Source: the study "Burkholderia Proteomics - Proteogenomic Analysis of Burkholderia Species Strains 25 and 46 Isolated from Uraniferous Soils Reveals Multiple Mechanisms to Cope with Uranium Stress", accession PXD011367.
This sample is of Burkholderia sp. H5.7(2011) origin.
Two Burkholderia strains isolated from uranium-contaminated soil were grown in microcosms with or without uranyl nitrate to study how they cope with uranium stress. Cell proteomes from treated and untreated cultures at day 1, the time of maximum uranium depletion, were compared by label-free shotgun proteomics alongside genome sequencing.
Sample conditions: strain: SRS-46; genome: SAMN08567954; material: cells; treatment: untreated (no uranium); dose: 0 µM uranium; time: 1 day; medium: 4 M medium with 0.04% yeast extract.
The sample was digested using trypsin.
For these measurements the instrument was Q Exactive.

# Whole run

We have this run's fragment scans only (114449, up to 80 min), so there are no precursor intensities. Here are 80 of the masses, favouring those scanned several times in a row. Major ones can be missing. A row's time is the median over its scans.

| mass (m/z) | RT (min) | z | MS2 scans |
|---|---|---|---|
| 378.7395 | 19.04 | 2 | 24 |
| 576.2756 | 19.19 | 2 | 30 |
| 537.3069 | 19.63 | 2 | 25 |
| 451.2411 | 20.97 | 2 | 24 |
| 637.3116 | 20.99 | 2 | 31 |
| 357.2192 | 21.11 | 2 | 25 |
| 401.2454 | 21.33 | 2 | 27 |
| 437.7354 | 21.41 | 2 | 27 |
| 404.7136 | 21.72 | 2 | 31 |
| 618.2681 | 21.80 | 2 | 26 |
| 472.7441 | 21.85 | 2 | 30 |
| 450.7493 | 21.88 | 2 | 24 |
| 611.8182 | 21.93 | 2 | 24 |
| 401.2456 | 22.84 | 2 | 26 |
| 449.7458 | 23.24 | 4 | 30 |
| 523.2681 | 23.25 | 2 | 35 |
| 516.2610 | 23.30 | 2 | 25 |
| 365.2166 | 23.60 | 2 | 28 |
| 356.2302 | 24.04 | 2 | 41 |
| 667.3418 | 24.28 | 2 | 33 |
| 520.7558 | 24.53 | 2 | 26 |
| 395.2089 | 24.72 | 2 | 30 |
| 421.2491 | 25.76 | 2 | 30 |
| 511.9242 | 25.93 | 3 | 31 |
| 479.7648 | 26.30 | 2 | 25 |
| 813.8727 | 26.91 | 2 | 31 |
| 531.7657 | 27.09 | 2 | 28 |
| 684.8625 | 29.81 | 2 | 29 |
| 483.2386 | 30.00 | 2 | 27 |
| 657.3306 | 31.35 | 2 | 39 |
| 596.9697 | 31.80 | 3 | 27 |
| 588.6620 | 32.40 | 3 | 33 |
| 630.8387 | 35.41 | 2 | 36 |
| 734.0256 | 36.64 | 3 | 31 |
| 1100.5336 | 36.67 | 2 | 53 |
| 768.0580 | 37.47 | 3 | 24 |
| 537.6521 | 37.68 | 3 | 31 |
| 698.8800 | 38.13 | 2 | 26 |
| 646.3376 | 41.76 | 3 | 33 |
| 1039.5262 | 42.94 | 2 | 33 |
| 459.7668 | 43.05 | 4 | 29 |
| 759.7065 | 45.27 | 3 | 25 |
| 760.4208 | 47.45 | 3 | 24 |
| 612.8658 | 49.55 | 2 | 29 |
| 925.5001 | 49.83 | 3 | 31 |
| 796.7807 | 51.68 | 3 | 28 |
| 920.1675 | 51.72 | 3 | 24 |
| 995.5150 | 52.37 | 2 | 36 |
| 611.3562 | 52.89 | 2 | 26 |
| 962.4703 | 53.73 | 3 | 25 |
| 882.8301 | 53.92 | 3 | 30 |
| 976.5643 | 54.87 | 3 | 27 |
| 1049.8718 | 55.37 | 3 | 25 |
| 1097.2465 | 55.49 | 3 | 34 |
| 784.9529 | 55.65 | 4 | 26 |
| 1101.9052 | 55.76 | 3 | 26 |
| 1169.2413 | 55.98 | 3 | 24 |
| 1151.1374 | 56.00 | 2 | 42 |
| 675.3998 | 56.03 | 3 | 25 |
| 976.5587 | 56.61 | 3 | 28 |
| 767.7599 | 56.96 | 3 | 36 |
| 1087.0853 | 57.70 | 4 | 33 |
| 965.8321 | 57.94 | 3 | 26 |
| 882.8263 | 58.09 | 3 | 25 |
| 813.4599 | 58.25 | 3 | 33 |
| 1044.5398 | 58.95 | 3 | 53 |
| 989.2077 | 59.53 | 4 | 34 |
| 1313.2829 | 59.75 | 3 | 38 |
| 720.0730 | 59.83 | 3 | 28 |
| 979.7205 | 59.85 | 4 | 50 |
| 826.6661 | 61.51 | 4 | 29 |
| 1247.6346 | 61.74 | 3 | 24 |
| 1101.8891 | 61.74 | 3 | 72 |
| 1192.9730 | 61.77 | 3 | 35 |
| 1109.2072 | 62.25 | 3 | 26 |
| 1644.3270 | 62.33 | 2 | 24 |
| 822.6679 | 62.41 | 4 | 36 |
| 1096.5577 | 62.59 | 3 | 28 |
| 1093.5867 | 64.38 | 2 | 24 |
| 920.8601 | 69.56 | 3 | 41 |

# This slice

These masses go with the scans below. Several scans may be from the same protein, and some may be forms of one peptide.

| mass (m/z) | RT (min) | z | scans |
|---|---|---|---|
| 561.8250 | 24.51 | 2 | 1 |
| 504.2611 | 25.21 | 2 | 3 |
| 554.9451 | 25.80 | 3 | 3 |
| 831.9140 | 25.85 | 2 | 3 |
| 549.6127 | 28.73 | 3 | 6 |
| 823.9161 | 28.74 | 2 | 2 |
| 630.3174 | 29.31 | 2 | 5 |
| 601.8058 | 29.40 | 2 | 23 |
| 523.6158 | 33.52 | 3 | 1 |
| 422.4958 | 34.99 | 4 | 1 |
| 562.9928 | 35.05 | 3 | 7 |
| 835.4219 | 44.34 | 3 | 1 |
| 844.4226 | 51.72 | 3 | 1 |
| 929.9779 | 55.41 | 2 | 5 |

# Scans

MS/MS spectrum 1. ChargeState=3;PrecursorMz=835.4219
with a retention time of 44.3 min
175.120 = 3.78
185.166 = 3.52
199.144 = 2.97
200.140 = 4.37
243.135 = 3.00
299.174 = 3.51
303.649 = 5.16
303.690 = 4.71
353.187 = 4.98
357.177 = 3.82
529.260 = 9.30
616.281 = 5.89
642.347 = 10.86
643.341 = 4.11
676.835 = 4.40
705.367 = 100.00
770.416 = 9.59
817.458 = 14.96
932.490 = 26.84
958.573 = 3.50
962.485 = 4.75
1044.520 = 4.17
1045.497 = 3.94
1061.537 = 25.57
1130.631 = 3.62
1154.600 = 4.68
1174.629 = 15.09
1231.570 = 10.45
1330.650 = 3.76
Best match: AKDDVIQM(+15.99)QGEVIENLPNATFR
Certainty: firm, 99%
Runners-up: n/a
From: Translation initiation factor IF-1 (infA, A0A081V0W5, Burkholderia cepacia)
Peaks accounted for:
175.12 → y1
705.37 → y6
353.19 → y6^2
932.49 → y8
1061.54 → y9
1174.63 → y10
200.14 → b2
529.26 → b5
642.35 → b6
770.42 → b7
1045.50 → b9
1231.57 → b11
616.28 → b11^2
1330.65 → b12
1044.52 → y9-NH3
243.14 → int IE
357.18 → int IEN

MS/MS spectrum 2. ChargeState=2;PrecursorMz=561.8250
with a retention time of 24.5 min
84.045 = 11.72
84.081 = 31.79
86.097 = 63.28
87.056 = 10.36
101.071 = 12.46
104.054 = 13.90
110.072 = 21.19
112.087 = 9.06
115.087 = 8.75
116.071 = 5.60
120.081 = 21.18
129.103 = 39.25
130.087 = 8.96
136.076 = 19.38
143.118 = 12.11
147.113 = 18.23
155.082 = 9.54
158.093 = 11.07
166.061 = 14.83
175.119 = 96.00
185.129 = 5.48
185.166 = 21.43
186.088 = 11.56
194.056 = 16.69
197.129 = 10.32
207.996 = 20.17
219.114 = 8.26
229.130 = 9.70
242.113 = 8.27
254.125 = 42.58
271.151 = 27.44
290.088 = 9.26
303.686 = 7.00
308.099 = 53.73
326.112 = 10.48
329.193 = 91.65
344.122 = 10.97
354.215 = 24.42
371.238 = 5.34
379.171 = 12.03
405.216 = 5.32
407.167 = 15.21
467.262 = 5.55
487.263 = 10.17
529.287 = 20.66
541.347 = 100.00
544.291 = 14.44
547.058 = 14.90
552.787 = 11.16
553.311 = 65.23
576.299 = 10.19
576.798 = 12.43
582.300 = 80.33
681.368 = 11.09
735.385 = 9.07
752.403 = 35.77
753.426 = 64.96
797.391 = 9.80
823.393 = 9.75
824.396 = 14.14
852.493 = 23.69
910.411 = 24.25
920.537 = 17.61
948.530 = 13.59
Best match: NRVPDVAPVR
Certainty: firm, 99%
Runners-up: n/a
From: Ribosomal RNA small subunit methyltransferase E (WK53_14515, A0AAW3N9G6, Burkholderia ubonensis)
Peaks accounted for:
175.12 → y1
371.24 → y3
541.35 → y5
753.43 → y7
852.49 → y8
271.15 → b2
582.30 → b5
681.37 → b6
752.40 → b7
948.53 → b9
158.09 → y1-NH3
354.22 → y3-NH3
254.13 → b2-NH3
735.39 → b7-NH3
87.06 → a1
920.54 → a9
553.31 → prec-NH3^2
197.13 → int VP
112.09 → R-NH3 immonium

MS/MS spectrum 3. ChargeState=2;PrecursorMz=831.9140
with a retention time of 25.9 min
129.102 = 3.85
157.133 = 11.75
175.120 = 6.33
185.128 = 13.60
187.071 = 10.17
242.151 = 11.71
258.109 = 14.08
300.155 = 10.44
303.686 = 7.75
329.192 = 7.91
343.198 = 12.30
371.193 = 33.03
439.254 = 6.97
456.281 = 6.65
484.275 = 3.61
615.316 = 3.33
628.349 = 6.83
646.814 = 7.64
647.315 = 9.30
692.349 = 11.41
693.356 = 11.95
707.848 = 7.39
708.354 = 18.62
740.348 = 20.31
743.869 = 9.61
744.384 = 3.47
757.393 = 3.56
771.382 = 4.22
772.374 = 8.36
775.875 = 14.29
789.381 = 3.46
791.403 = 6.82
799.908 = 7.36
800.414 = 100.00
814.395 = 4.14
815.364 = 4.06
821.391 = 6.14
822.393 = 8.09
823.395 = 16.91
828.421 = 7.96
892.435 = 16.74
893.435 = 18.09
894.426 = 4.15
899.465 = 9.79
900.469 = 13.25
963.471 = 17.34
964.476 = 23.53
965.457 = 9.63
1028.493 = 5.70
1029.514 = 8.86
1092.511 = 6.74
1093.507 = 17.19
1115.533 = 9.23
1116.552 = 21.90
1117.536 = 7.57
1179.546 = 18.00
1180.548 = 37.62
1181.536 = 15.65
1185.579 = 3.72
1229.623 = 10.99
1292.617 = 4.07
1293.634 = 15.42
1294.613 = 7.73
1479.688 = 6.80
Best match: LAGELSEAAEGRGGAM(+15.99)K
Certainty: firm, 99%
Runners-up: n/a
From: Small ribosomal subunit protein uS7 (rpsG, A0A081V0Z0, Burkholderia cepacia)
Peaks accounted for:
692.35 → y7
821.39 → y8
892.44 → y9
963.47 → y10
1092.51 → y11
1179.55 → y12
1292.62 → y13
646.81 → y13^2
185.13 → b2
242.15 → b3
371.19 → b4
484.28 → b5
771.38 → b8
1028.49 → b11
129.10 → y1-H2O
628.35 → y7-CH4SO
757.39 → y8-CH4SO
899.47 → y10-CH4SO
157.13 → a2
343.20 → a4
456.28 → a5
799.91 → prec-CH4SO^2
823.40 → prec-NH3^2
258.11 → int AGE
300.16 → int GEL
647.32 → y13^2 iso1
893.44 → y9 iso1

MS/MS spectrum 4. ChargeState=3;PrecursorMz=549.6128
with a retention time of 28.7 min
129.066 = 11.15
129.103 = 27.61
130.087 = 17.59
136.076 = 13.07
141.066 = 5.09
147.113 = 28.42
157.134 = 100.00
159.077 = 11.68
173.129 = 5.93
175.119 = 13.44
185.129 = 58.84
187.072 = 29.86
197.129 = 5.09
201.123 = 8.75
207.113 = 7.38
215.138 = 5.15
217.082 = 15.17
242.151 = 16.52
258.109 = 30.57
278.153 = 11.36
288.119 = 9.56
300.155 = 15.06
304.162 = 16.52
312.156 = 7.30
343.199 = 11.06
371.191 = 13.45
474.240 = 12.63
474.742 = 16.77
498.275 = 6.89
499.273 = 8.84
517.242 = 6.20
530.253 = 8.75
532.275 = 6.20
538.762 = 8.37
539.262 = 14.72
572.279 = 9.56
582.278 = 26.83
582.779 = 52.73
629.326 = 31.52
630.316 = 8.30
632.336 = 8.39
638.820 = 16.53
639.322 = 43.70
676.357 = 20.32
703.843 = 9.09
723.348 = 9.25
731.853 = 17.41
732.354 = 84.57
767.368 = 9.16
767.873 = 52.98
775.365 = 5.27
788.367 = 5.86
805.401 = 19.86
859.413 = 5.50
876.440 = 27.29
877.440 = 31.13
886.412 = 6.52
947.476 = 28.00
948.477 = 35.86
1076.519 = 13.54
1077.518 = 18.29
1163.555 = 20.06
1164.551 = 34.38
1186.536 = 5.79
Compared with scan 3, this peptide measures about 16.00 Da lighter. Shared peaks include scan 3's b2, b3 and b4. Moved by the same mass: that scan's y7 to 676.36, y8 to 805.40, y9 to 876.44, y10 to 947.48, y11 to 1076.52.
Best match: LAGELSEAAEGRGGAMK
Certainty: firm, 99%
Runners-up: n/a
From: Small ribosomal subunit protein uS7 (rpsG, A0A081V0Z0, Burkholderia cepacia)
Peaks accounted for:
147.11 → y1
278.15 → y2
676.36 → y7
805.40 → y8
876.44 → y9
947.48 → y10
474.24 → y10^2
1076.52 → y11
538.76 → y11^2
1163.56 → y12
582.28 → y12^2
638.82 → y13^2
731.85 → y15^2
767.37 → y16^2
185.13 → b2
242.15 → b3
371.19 → b4
129.10 → y1-H2O
130.09 → y1-NH3
788.37 → y8-NH3
859.41 → y9-NH3
530.25 → y11-NH3^2
157.13 → a2
343.20 → a4
129.07 → int AG
159.08 → int GE-CO
173.13 → int LS-CO
187.07 → int GE
201.12 → int LS
217.08 → int SE
258.11 → int AGE
288.12 → int SEA
300.16 → int GEL

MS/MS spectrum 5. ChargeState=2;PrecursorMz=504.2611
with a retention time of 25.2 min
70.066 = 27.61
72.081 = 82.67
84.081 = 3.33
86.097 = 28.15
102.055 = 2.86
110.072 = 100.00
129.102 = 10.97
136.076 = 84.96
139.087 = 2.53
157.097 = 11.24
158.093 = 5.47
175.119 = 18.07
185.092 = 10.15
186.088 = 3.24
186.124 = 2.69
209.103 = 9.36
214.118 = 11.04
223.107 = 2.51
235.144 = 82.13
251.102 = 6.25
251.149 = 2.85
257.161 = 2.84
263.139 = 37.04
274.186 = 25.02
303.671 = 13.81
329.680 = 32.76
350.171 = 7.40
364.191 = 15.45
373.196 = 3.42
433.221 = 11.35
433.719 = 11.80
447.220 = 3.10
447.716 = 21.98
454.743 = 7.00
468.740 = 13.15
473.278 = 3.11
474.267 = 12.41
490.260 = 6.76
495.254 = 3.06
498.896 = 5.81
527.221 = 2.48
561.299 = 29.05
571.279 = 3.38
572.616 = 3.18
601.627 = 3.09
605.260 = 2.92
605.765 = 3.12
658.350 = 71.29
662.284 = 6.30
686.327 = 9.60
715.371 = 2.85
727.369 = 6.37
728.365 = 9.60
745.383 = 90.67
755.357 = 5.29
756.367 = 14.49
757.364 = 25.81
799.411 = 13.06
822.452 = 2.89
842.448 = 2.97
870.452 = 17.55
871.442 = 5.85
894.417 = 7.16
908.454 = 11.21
Best match: VYSPSAEVR
Certainty: firm, 99%
Runners-up: n/a
From: Gamma-butyrobetaine hydroxylase-like N-terminal domain-containing protein (DM43_5552, A0AA88Z581, Burkholderia cepacia)
Peaks accounted for:
175.12 → y1
274.19 → y2
474.27 → y4
561.30 → y5
658.35 → y6
329.68 → y6^2
745.38 → y7
373.20 → y7^2
908.45 → y8
263.14 → b2
350.17 → b3
447.22 → b4
158.09 → y1-NH3
257.16 → y2-NH3
727.37 → y7-H2O
364.19 → y7-H2O^2
235.14 → a2
495.25 → prec-H2O^2
157.10 → int SP-CO
185.09 → int SP
223.11 → int YS-CO
251.10 → int YS
70.07 → P immonium
72.08 → V immonium
102.06 → E immonium
136.08 → Y immonium

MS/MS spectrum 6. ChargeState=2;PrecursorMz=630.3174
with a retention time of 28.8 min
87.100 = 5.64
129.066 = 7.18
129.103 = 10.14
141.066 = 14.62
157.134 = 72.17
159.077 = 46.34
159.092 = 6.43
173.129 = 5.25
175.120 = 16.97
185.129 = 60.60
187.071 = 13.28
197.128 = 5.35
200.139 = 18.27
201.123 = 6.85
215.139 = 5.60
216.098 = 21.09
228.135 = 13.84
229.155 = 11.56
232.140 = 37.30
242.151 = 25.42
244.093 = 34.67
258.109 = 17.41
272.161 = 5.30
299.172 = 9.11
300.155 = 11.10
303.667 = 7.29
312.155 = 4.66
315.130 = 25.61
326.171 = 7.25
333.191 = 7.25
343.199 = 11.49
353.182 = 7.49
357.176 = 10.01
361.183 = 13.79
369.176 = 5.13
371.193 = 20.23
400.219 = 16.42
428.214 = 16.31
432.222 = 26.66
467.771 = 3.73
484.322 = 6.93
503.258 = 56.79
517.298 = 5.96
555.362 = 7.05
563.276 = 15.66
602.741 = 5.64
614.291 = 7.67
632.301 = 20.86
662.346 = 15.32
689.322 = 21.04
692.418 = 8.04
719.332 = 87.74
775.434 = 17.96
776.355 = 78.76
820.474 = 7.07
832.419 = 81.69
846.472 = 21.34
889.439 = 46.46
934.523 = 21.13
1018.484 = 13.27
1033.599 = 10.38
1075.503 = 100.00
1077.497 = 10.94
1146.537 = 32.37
Best match: LAGELSE(+57.02)AAEGR
Certainty: speculative, 35%
Runners-up: LAGE(+57.02)LSEAAEGR (speculative, 30%)
From: Small ribosomal subunit protein uS7 (rpsG, A0A081V0Z0, Burkholderia cepacia), if the peptide is right
Peaks accounted for, assuming the first:
175.12 → y1
232.14 → y2
361.18 → y3
432.22 → y4
503.26 → y5
689.32 → y6
776.36 → y7
889.44 → y8
1018.48 → y9
1075.50 → y10
1146.54 → y11
185.13 → b2
242.15 → b3
371.19 → b4
353.18 → b4-H2O
157.13 → a2
343.20 → a4
129.07 → int AG
159.08 → int GE-CO
173.13 → int LS-CO
187.07 → int GE
201.12 → int LS
258.11 → int E(+57.02)A
300.16 → int GEL

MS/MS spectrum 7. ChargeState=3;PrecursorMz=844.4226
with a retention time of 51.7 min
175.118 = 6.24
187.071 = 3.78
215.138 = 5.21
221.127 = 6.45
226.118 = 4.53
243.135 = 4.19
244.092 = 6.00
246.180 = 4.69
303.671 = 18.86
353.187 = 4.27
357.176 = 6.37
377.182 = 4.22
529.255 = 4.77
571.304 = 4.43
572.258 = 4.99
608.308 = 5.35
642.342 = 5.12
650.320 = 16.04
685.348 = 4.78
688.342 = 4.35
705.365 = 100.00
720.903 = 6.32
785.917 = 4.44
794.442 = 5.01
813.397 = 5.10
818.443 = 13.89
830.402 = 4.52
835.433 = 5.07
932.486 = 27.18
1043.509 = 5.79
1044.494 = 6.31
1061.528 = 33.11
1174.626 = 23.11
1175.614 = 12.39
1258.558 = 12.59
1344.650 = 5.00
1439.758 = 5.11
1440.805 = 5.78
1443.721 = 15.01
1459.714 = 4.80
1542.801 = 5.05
Compared with scan 1, this peptide measures about 27.00 Da heavier. Shared peaks include that scan's y1, y6, y6^2, y8, y9 and y10. Shifted by that mass: scan 1's b11 to 1258.56.
Best match: AK(+43.01)DDVIQMQGEVIENLPNATFR
Certainty: tentative, 50%
Runners-up: (+43.01)-AKDDVIQMQGEVIENLPNATFR (speculative, 30%)
From: Translation initiation factor IF-1 (infA, A0A081V0W5, Burkholderia cepacia)
Peaks accounted for, assuming the first:
175.12 → y1
608.31 → y5
705.37 → y6
353.19 → y6^2
818.44 → y7
932.49 → y8
1061.53 → y9
1174.63 → y10
1459.71 → y13
572.26 → b5
685.35 → b6
813.40 → b7
1258.56 → b11
688.34 → y6-NH3
1043.51 → y9-H2O
1044.49 → y9-NH3
226.12 → b2-NH3
187.07 → int GE
244.09 → int EN
357.18 → int IEN

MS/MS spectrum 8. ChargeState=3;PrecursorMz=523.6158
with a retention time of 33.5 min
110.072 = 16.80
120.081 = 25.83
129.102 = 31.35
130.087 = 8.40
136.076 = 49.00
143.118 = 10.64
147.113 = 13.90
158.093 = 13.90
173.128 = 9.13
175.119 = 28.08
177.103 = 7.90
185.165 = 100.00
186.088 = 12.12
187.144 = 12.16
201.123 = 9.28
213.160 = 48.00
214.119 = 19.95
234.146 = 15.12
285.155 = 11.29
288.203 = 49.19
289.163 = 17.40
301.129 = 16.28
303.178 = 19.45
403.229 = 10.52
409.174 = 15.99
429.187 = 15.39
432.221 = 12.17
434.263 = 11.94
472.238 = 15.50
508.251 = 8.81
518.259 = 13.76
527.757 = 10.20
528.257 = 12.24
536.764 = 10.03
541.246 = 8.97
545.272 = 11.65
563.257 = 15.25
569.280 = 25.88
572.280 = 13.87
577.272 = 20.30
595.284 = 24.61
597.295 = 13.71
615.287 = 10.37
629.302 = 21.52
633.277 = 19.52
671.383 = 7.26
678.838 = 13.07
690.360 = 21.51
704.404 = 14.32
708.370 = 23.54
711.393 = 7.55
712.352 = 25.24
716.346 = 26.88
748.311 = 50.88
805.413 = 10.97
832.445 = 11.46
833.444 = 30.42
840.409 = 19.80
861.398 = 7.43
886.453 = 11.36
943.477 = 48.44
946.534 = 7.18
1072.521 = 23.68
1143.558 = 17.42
Best match: IVVNAEGGLFHEQR
Certainty: firm, 99%
Runners-up: n/a
From: 2-polyprenyl-6-methoxyphenol 4-hydroxylase (WJ53_15815, A0AB73FU46, Burkholderia ubonensis)
Peaks accounted for:
175.12 → y1
303.18 → y2
432.22 → y3
569.28 → y4
716.35 → y5
886.45 → y7
943.48 → y8
472.24 → y8^2
1072.52 → y9
536.76 → y9^2
1143.56 → y10
572.28 → y10^2
629.30 → y11^2
678.84 → y12^2
213.16 → b2
158.09 → y1-NH3
527.76 → y9-H2O^2
185.17 → a2
186.09 → int NA
214.12 → int VN
285.16 → int VNA
110.07 → H immonium
120.08 → F immonium
Likely interfering peptide: YHQVSLGADYSLSK/3 at m/z 523.26, with y1 147.11, y2 234.15, b2 301.13, b3 429.19, y4 434.26, b4 528.26, b5 615.29, y6 712.35, y8 840.41

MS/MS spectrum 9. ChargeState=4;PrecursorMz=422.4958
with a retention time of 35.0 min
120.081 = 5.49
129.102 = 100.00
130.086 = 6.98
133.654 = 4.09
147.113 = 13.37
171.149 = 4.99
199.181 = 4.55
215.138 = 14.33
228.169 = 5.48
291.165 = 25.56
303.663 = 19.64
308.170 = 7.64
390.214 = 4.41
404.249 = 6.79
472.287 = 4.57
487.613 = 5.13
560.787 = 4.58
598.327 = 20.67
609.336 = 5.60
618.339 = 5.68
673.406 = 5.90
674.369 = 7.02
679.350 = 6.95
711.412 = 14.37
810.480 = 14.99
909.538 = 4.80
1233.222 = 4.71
Best match: VKLENGHVVLGHISGK
Certainty: firm, 99%
Runners-up: n/a
From: Translation initiation factor IF-1 (infA, A0A081V0W5, Burkholderia cepacia)
Peaks accounted for:
147.11 → y1
291.17 → y3
404.25 → y4
598.33 → y6
711.41 → y7
810.48 → y8
909.54 → y9
609.34 → y12^2
228.17 → b2
129.10 → y1-H2O
130.09 → y1-NH3
308.17 → int LGH

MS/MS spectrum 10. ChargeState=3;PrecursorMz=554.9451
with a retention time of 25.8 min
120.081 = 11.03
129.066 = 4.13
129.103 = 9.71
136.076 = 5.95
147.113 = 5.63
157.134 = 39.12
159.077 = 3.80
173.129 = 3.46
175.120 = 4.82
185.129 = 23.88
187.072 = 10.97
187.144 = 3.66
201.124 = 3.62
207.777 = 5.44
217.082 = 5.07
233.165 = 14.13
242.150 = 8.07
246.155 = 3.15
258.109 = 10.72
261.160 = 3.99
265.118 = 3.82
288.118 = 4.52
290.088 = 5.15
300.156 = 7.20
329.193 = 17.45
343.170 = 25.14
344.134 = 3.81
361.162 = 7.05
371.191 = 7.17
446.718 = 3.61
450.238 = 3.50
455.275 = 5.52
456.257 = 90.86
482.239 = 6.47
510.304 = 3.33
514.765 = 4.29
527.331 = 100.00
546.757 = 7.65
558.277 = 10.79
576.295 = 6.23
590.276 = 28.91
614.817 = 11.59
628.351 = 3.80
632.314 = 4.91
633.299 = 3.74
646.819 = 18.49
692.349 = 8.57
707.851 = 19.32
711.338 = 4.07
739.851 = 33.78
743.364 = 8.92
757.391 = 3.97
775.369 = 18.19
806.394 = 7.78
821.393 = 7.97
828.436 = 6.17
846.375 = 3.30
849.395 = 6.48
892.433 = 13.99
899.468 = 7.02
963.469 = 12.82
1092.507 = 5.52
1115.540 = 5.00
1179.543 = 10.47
The same neutral mass as scan 3, at another charge and at about the same time. Shared peaks include that scan's b4, y7, y8, y9, y10, y11, y12 and y13^2.
Best match: LAGELSEAAEGRGGAM(+15.99)K
Certainty: firm, 99%
Runners-up: n/a
From: Small ribosomal subunit protein uS7 (rpsG, A0A081V0Z0, Burkholderia cepacia)
Peaks accounted for:
147.11 → y1
692.35 → y7
821.39 → y8
892.43 → y9
446.72 → y9^2
963.47 → y10
482.24 → y10^2
1092.51 → y11
546.76 → y11^2
1179.54 → y12
590.28 → y12^2
646.82 → y13^2
711.34 → y14^2
739.85 → y15^2
775.37 → y16^2
185.13 → b2
242.15 → b3
371.19 → b4
129.10 → y1-H2O
628.35 → y7-CH4SO
757.39 → y8-CH4SO
828.44 → y9-CH4SO
899.47 → y10-CH4SO
450.24 → y10-CH4SO^2
1115.54 → y12-CH4SO
558.28 → y12-CH4SO^2
614.82 → y13-CH4SO^2
707.85 → y15-CH4SO^2
743.36 → y16-CH4SO^2
157.13 → a2
258.11 → int AGE
288.12 → int SEA
300.16 → int GEL
343.17 → int EGR

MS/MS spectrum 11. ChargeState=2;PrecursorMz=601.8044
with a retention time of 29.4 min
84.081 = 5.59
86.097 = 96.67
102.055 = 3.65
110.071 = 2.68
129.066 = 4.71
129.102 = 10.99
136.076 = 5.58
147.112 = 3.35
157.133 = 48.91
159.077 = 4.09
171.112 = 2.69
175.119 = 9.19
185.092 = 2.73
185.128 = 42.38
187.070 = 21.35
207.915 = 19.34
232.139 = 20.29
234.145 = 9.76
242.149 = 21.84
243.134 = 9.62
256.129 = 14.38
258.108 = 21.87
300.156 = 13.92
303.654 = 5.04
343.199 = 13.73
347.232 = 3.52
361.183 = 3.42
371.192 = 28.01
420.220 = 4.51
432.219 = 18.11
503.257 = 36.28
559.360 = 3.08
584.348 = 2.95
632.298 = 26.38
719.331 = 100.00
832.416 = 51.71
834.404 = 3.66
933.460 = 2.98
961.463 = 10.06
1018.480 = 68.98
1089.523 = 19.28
Compared with scan 4, this peptide measures about 444.22 Da lighter. Shared peaks include that scan's b2, b3 and b4. Moved by the same mass: scan 4's y7 to 232.14 (y2 here), y8 to 361.18 (y3 here), y9 to 432.22 (y4 here), y10 to 503.26 (y5 here), y11 to 632.30 (y6 here).
Best match: LAGELSEAAEGR
Certainty: firm, 99%
Runners-up: n/a
From: Small ribosomal subunit protein uS7 (rpsG, A0A081V0Z0, Burkholderia cepacia)
Peaks accounted for:
175.12 → y1
232.14 → y2
361.18 → y3
432.22 → y4
503.26 → y5
632.30 → y6
719.33 → y7
832.42 → y8
961.46 → y9
1018.48 → y10
1089.52 → y11
185.13 → b2
242.15 → b3
371.19 → b4
157.13 → a2
343.20 → a4
129.07 → int AG
159.08 → int GE-CO
187.07 → int GE
243.13 → int EL
258.11 → int AGE
300.16 → int GEL
86.10 → L/I immonium
102.06 → E immonium

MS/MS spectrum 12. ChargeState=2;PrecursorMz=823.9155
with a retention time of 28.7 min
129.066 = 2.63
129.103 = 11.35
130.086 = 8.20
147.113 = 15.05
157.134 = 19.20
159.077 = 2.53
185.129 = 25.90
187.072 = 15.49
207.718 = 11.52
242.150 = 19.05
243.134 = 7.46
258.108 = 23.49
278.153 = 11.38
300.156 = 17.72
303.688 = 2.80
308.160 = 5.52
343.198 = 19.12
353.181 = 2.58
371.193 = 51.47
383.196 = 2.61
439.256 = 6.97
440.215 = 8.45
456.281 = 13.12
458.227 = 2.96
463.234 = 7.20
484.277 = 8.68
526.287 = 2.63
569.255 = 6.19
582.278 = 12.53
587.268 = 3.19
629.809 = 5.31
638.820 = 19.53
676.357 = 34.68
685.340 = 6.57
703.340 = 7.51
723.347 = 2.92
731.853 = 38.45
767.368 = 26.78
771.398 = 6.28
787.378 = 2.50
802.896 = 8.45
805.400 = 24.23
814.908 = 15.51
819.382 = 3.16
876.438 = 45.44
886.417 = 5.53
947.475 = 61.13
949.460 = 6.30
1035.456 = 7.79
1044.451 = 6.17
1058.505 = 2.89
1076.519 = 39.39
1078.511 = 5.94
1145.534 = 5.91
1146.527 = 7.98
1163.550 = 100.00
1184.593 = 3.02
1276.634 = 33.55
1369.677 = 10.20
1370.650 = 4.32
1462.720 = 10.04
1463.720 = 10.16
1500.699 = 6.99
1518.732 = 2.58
The same neutral mass as scan 4, at another charge and at about the same time. Shared peaks include that scan's y9, y10, y11, y12, y12^2, y13^2, y15^2 and y16^2.
Best match: LAGELSEAAEGRGGAMK
Certainty: firm, 99%
Runners-up: n/a
From: Small ribosomal subunit protein uS7 (rpsG, A0A081V0Z0, Burkholderia cepacia)
Peaks accounted for:
147.11 → y1
278.15 → y2
463.23 → y5
676.36 → y7
805.40 → y8
876.44 → y9
947.48 → y10
1076.52 → y11
1163.55 → y12
582.28 → y12^2
1276.63 → y13
638.82 → y13^2
703.34 → y14^2
731.85 → y15^2
767.37 → y16^2
185.13 → b2
242.15 → b3
371.19 → b4
484.28 → b5
1184.59 → b12
1369.68 → b15
685.34 → b15^2
129.10 → y1-H2O
130.09 → y1-NH3
1058.51 → y11-H2O
1145.53 → y12-H2O
1146.53 → y12-NH3
629.81 → y13-H2O^2
353.18 → b4-H2O
157.13 → a2
343.20 → a4
456.28 → a5
814.91 → prec-H2O^2
129.07 → int AG
159.08 → int GE-CO
187.07 → int GE
243.13 → int EL
258.11 → int AGE
300.16 → int GEL

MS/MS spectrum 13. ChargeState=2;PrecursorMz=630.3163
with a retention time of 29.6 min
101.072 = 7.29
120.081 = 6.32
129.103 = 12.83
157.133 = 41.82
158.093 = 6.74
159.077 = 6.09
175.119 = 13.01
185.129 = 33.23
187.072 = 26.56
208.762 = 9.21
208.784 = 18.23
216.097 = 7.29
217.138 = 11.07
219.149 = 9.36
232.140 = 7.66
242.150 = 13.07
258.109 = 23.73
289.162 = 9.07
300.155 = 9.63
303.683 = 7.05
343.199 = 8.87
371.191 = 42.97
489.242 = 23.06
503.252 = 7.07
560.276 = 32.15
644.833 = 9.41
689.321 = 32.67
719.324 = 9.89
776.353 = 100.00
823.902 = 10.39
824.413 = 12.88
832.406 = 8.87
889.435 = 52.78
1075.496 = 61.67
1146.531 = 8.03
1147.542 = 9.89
Against scan 11, this peptide measures about 57.02 Da heavier. The peaks in common include that scan's b2, b3, b4, y1 and y2. Moved by the same mass: that scan's y4 to 489.24, y5 to 560.28, y6 to 689.32, y7 to 776.35, y8 to 889.44.
Best match: LAGELSEAAE(+57.02)GR
Certainty: fair, 70%
Runners-up: n/a
From: Small ribosomal subunit protein uS7 (rpsG, A0A081V0Z0, Burkholderia cepacia), if the peptide is right
Peaks accounted for:
175.12 → y1
232.14 → y2
489.24 → y4
560.28 → y5
689.32 → y6
776.35 → y7
889.44 → y8
1075.50 → y10
1146.53 → y11
185.13 → b2
242.15 → b3
371.19 → b4
158.09 → y1-NH3
824.41 → b9-H2O
157.13 → a2
343.20 → a4
159.08 → int GE-CO
187.07 → int GE
258.11 → int AE(+57.02)
300.16 → int GEL
1147.54 → y11 iso1

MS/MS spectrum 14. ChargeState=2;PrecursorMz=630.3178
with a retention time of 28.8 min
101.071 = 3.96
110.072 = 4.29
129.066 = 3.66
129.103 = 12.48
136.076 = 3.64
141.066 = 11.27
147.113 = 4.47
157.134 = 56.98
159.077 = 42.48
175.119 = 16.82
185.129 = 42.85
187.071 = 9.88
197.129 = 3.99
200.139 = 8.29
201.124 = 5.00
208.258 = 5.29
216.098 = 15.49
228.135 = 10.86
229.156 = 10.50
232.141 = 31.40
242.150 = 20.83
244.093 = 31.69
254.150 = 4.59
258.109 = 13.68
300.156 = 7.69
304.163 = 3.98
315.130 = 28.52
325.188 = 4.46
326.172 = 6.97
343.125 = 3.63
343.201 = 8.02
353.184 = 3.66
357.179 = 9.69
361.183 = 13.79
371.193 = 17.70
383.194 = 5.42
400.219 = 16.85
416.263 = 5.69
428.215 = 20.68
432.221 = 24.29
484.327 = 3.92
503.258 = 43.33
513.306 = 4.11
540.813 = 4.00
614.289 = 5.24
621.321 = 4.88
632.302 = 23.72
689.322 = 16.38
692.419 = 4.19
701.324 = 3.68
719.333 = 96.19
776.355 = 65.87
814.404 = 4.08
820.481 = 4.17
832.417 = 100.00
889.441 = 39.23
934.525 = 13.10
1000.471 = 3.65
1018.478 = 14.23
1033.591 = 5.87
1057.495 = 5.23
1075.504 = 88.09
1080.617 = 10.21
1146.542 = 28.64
Relative to scan 11, the neutral mass is about 57.03 Da heavier. Shared peaks include that scan's y1, y2, y3, y4, y5, y6, y7 and y8. Shifted by that mass: that scan's b4 to 428.22, y9 to 1018.48, y10 to 1075.50, y11 to 1146.54.
Best match: LAGE(+57.02)LSEAAEGR
Certainty: fair, 70%
Runners-up: n/a
From: Small ribosomal subunit protein uS7 (rpsG, A0A081V0Z0, Burkholderia cepacia), if the peptide is right
Peaks accounted for:
175.12 → y1
232.14 → y2
361.18 → y3
432.22 → y4
503.26 → y5
632.30 → y6
719.33 → y7
832.42 → y8
1018.48 → y9
1075.50 → y10
1146.54 → y11
185.13 → b2
242.15 → b3
428.22 → b4
614.29 → y6-H2O
701.32 → y7-H2O
814.40 → y8-H2O
1000.47 → y9-H2O
1057.50 → y10-H2O
157.13 → a2
400.22 → a4
101.07 → int AG-CO
129.07 → int AG
159.08 → int EG-CO
187.07 → int EG
201.12 → int LS
216.10 → int GE(+57.02)-CO
244.09 → int GE(+57.02)
258.11 → int AEG
300.16 → int E(+57.02)L
315.13 → int AGE(+57.02)
357.18 → int GE(+57.02)L

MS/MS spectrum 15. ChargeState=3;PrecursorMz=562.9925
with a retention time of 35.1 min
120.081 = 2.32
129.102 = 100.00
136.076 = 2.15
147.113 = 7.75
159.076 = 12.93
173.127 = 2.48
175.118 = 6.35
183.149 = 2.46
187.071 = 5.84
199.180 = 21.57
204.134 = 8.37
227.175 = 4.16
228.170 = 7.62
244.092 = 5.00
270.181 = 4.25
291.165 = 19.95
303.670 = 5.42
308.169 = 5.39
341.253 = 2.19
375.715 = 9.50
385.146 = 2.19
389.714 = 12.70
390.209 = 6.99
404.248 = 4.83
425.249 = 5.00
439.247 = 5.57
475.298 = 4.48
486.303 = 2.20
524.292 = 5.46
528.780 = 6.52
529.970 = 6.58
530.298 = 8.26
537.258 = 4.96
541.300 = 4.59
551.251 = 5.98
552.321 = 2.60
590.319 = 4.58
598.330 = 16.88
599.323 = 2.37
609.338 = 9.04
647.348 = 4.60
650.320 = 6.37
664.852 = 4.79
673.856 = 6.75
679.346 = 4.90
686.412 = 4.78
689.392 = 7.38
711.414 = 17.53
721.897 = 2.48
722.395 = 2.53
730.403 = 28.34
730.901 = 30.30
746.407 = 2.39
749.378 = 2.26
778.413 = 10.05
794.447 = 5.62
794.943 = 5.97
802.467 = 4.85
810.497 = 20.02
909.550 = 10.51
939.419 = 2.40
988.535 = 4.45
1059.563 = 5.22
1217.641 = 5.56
The same neutral mass as scan 9, in a different charge state and at about the same time. Recurring here: scan 9's b2, y1, y3, y4, y6, y7, y9 and y12^2.
Best match: VKLENGHVVLGHISGK
Certainty: firm, 99%
Runners-up: n/a
From: Translation initiation factor IF-1 (infA, A0A081V0W5, Burkholderia cepacia)
Peaks accounted for:
147.11 → y1
204.13 → y2
291.17 → y3
404.25 → y4
541.30 → y5
598.33 → y6
711.41 → y7
909.55 → y9
552.32 → y11^2
609.34 → y12^2
673.86 → y13^2
730.40 → y14^2
794.45 → y15^2
529.97 → y15^3
228.17 → b2
341.25 → b3
778.41 → b7
389.71 → b7^2
439.25 → b8^2
129.10 → y1-H2O
664.85 → y13-H2O^2
721.90 → y14-NH3^2
270.18 → int VLG
308.17 → int LGH
722.40 → y14-NH3^2 iso1
730.90 → y14^2 iso1
794.94 → y15^2 iso1

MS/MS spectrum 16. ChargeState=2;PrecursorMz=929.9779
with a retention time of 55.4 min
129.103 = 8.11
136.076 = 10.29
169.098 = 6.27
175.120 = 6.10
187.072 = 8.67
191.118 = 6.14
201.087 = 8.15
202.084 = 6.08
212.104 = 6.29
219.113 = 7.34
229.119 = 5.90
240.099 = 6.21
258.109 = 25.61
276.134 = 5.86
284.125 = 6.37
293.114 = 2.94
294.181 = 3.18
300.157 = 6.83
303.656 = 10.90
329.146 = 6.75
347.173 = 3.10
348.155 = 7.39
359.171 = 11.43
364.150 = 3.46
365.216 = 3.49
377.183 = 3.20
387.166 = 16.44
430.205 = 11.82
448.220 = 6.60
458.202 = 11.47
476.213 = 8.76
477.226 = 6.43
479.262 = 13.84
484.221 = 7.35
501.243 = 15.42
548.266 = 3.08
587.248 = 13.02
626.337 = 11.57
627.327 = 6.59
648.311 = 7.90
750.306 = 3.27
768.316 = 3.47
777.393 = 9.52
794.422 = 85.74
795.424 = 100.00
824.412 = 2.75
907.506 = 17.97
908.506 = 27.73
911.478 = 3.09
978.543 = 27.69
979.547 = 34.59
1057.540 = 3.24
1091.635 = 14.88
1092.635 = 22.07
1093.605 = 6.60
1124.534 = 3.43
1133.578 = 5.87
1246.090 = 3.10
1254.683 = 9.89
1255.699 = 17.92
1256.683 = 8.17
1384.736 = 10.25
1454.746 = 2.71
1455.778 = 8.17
Best match: EGAFAEYLAIPAFNAFK
Certainty: firm, 99%
Runners-up: n/a
From: L-threonine 3-dehydrogenase (tdh, A0AAU8V0E6, Burkholderia ubonensis)
Peaks accounted for:
294.18 → y2
365.22 → y3
479.26 → y4
626.34 → y5
794.42 → y7
907.51 → y8
978.54 → y9
1091.64 → y10
1254.68 → y11
1454.75 → y13
187.07 → b2
258.11 → b3
476.21 → b5
768.32 → b7
129.10 → y1-H2O
777.39 → y7-NH3
240.10 → b3-H2O
387.17 → b4-H2O
458.20 → b5-H2O
587.25 → b6-H2O
750.31 → b7-H2O
448.22 → a5
169.10 → int PA
191.12 → int AF-CO
201.09 → int AE
219.11 → int AF
276.13 → int GAF
293.11 → int EY
347.17 → int GAFA
348.16 → int FAE
364.15 → int AEY
501.24 → int PAFNA
648.31 → int PAFNAF
136.08 → Y immonium

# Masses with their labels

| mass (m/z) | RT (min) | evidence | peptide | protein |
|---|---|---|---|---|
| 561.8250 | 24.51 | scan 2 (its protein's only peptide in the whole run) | NRVPDVAPVR | Ribosomal RNA small subunit methyltransferase E (A0AAW3N9G6) (rests on one peptide) |
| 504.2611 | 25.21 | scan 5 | VYSPSAEVR | Gamma-butyrobetaine hydroxylase-like N-terminal domain-containing protein (A0AA88Z581) |
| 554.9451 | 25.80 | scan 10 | LAGELSEAAEGRGGAM(+15.99)K | rpsG |
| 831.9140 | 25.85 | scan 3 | LAGELSEAAEGRGGAM(+15.99)K | rpsG |
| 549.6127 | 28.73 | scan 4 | LAGELSEAAEGRGGAMK | rpsG |
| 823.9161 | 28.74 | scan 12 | LAGELSEAAEGRGGAMK | rpsG |
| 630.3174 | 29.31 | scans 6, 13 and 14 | LAGE(+57.02)LSEAAEGR (uncertain) | rpsG, if the peptide is right |
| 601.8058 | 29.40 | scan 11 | LAGELSEAAEGR | rpsG |
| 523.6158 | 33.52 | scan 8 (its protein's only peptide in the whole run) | IVVNAEGGLFHEQR | 2-polyprenyl-6-methoxyphenol 4-hydroxylase (A0AB73FU46) (rests on one peptide) |
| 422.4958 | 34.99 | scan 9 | VKLENGHVVLGHISGK | infA |
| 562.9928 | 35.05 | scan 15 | VKLENGHVVLGHISGK | infA |
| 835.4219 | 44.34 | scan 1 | AKDDVIQM(+15.99)QGEVIENLPNATFR | infA |
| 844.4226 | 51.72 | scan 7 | AK(+43.01)DDVIQMQGEVIENLPNATFR (site uncertain) | infA |
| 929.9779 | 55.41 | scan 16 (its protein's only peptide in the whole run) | EGAFAEYLAIPAFNAFK | tdh (rests on one peptide) |

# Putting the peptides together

- Scans 1, 7, 9 and 15: 2 peptides of Translation initiation factor IF-1 (infA, A0A081V0W5, Burkholderia cepacia). These scans cover residues 2-39 of its 72 residues.
- Scans 3, 4, 10, 11 and 12: 2 peptides of Small ribosomal subunit protein uS7 (rpsG, A0A081V0Z0, Burkholderia cepacia). These scans cover residues 120-136 of its 156 residues. Scans 6, 13 and 14 may belong here too.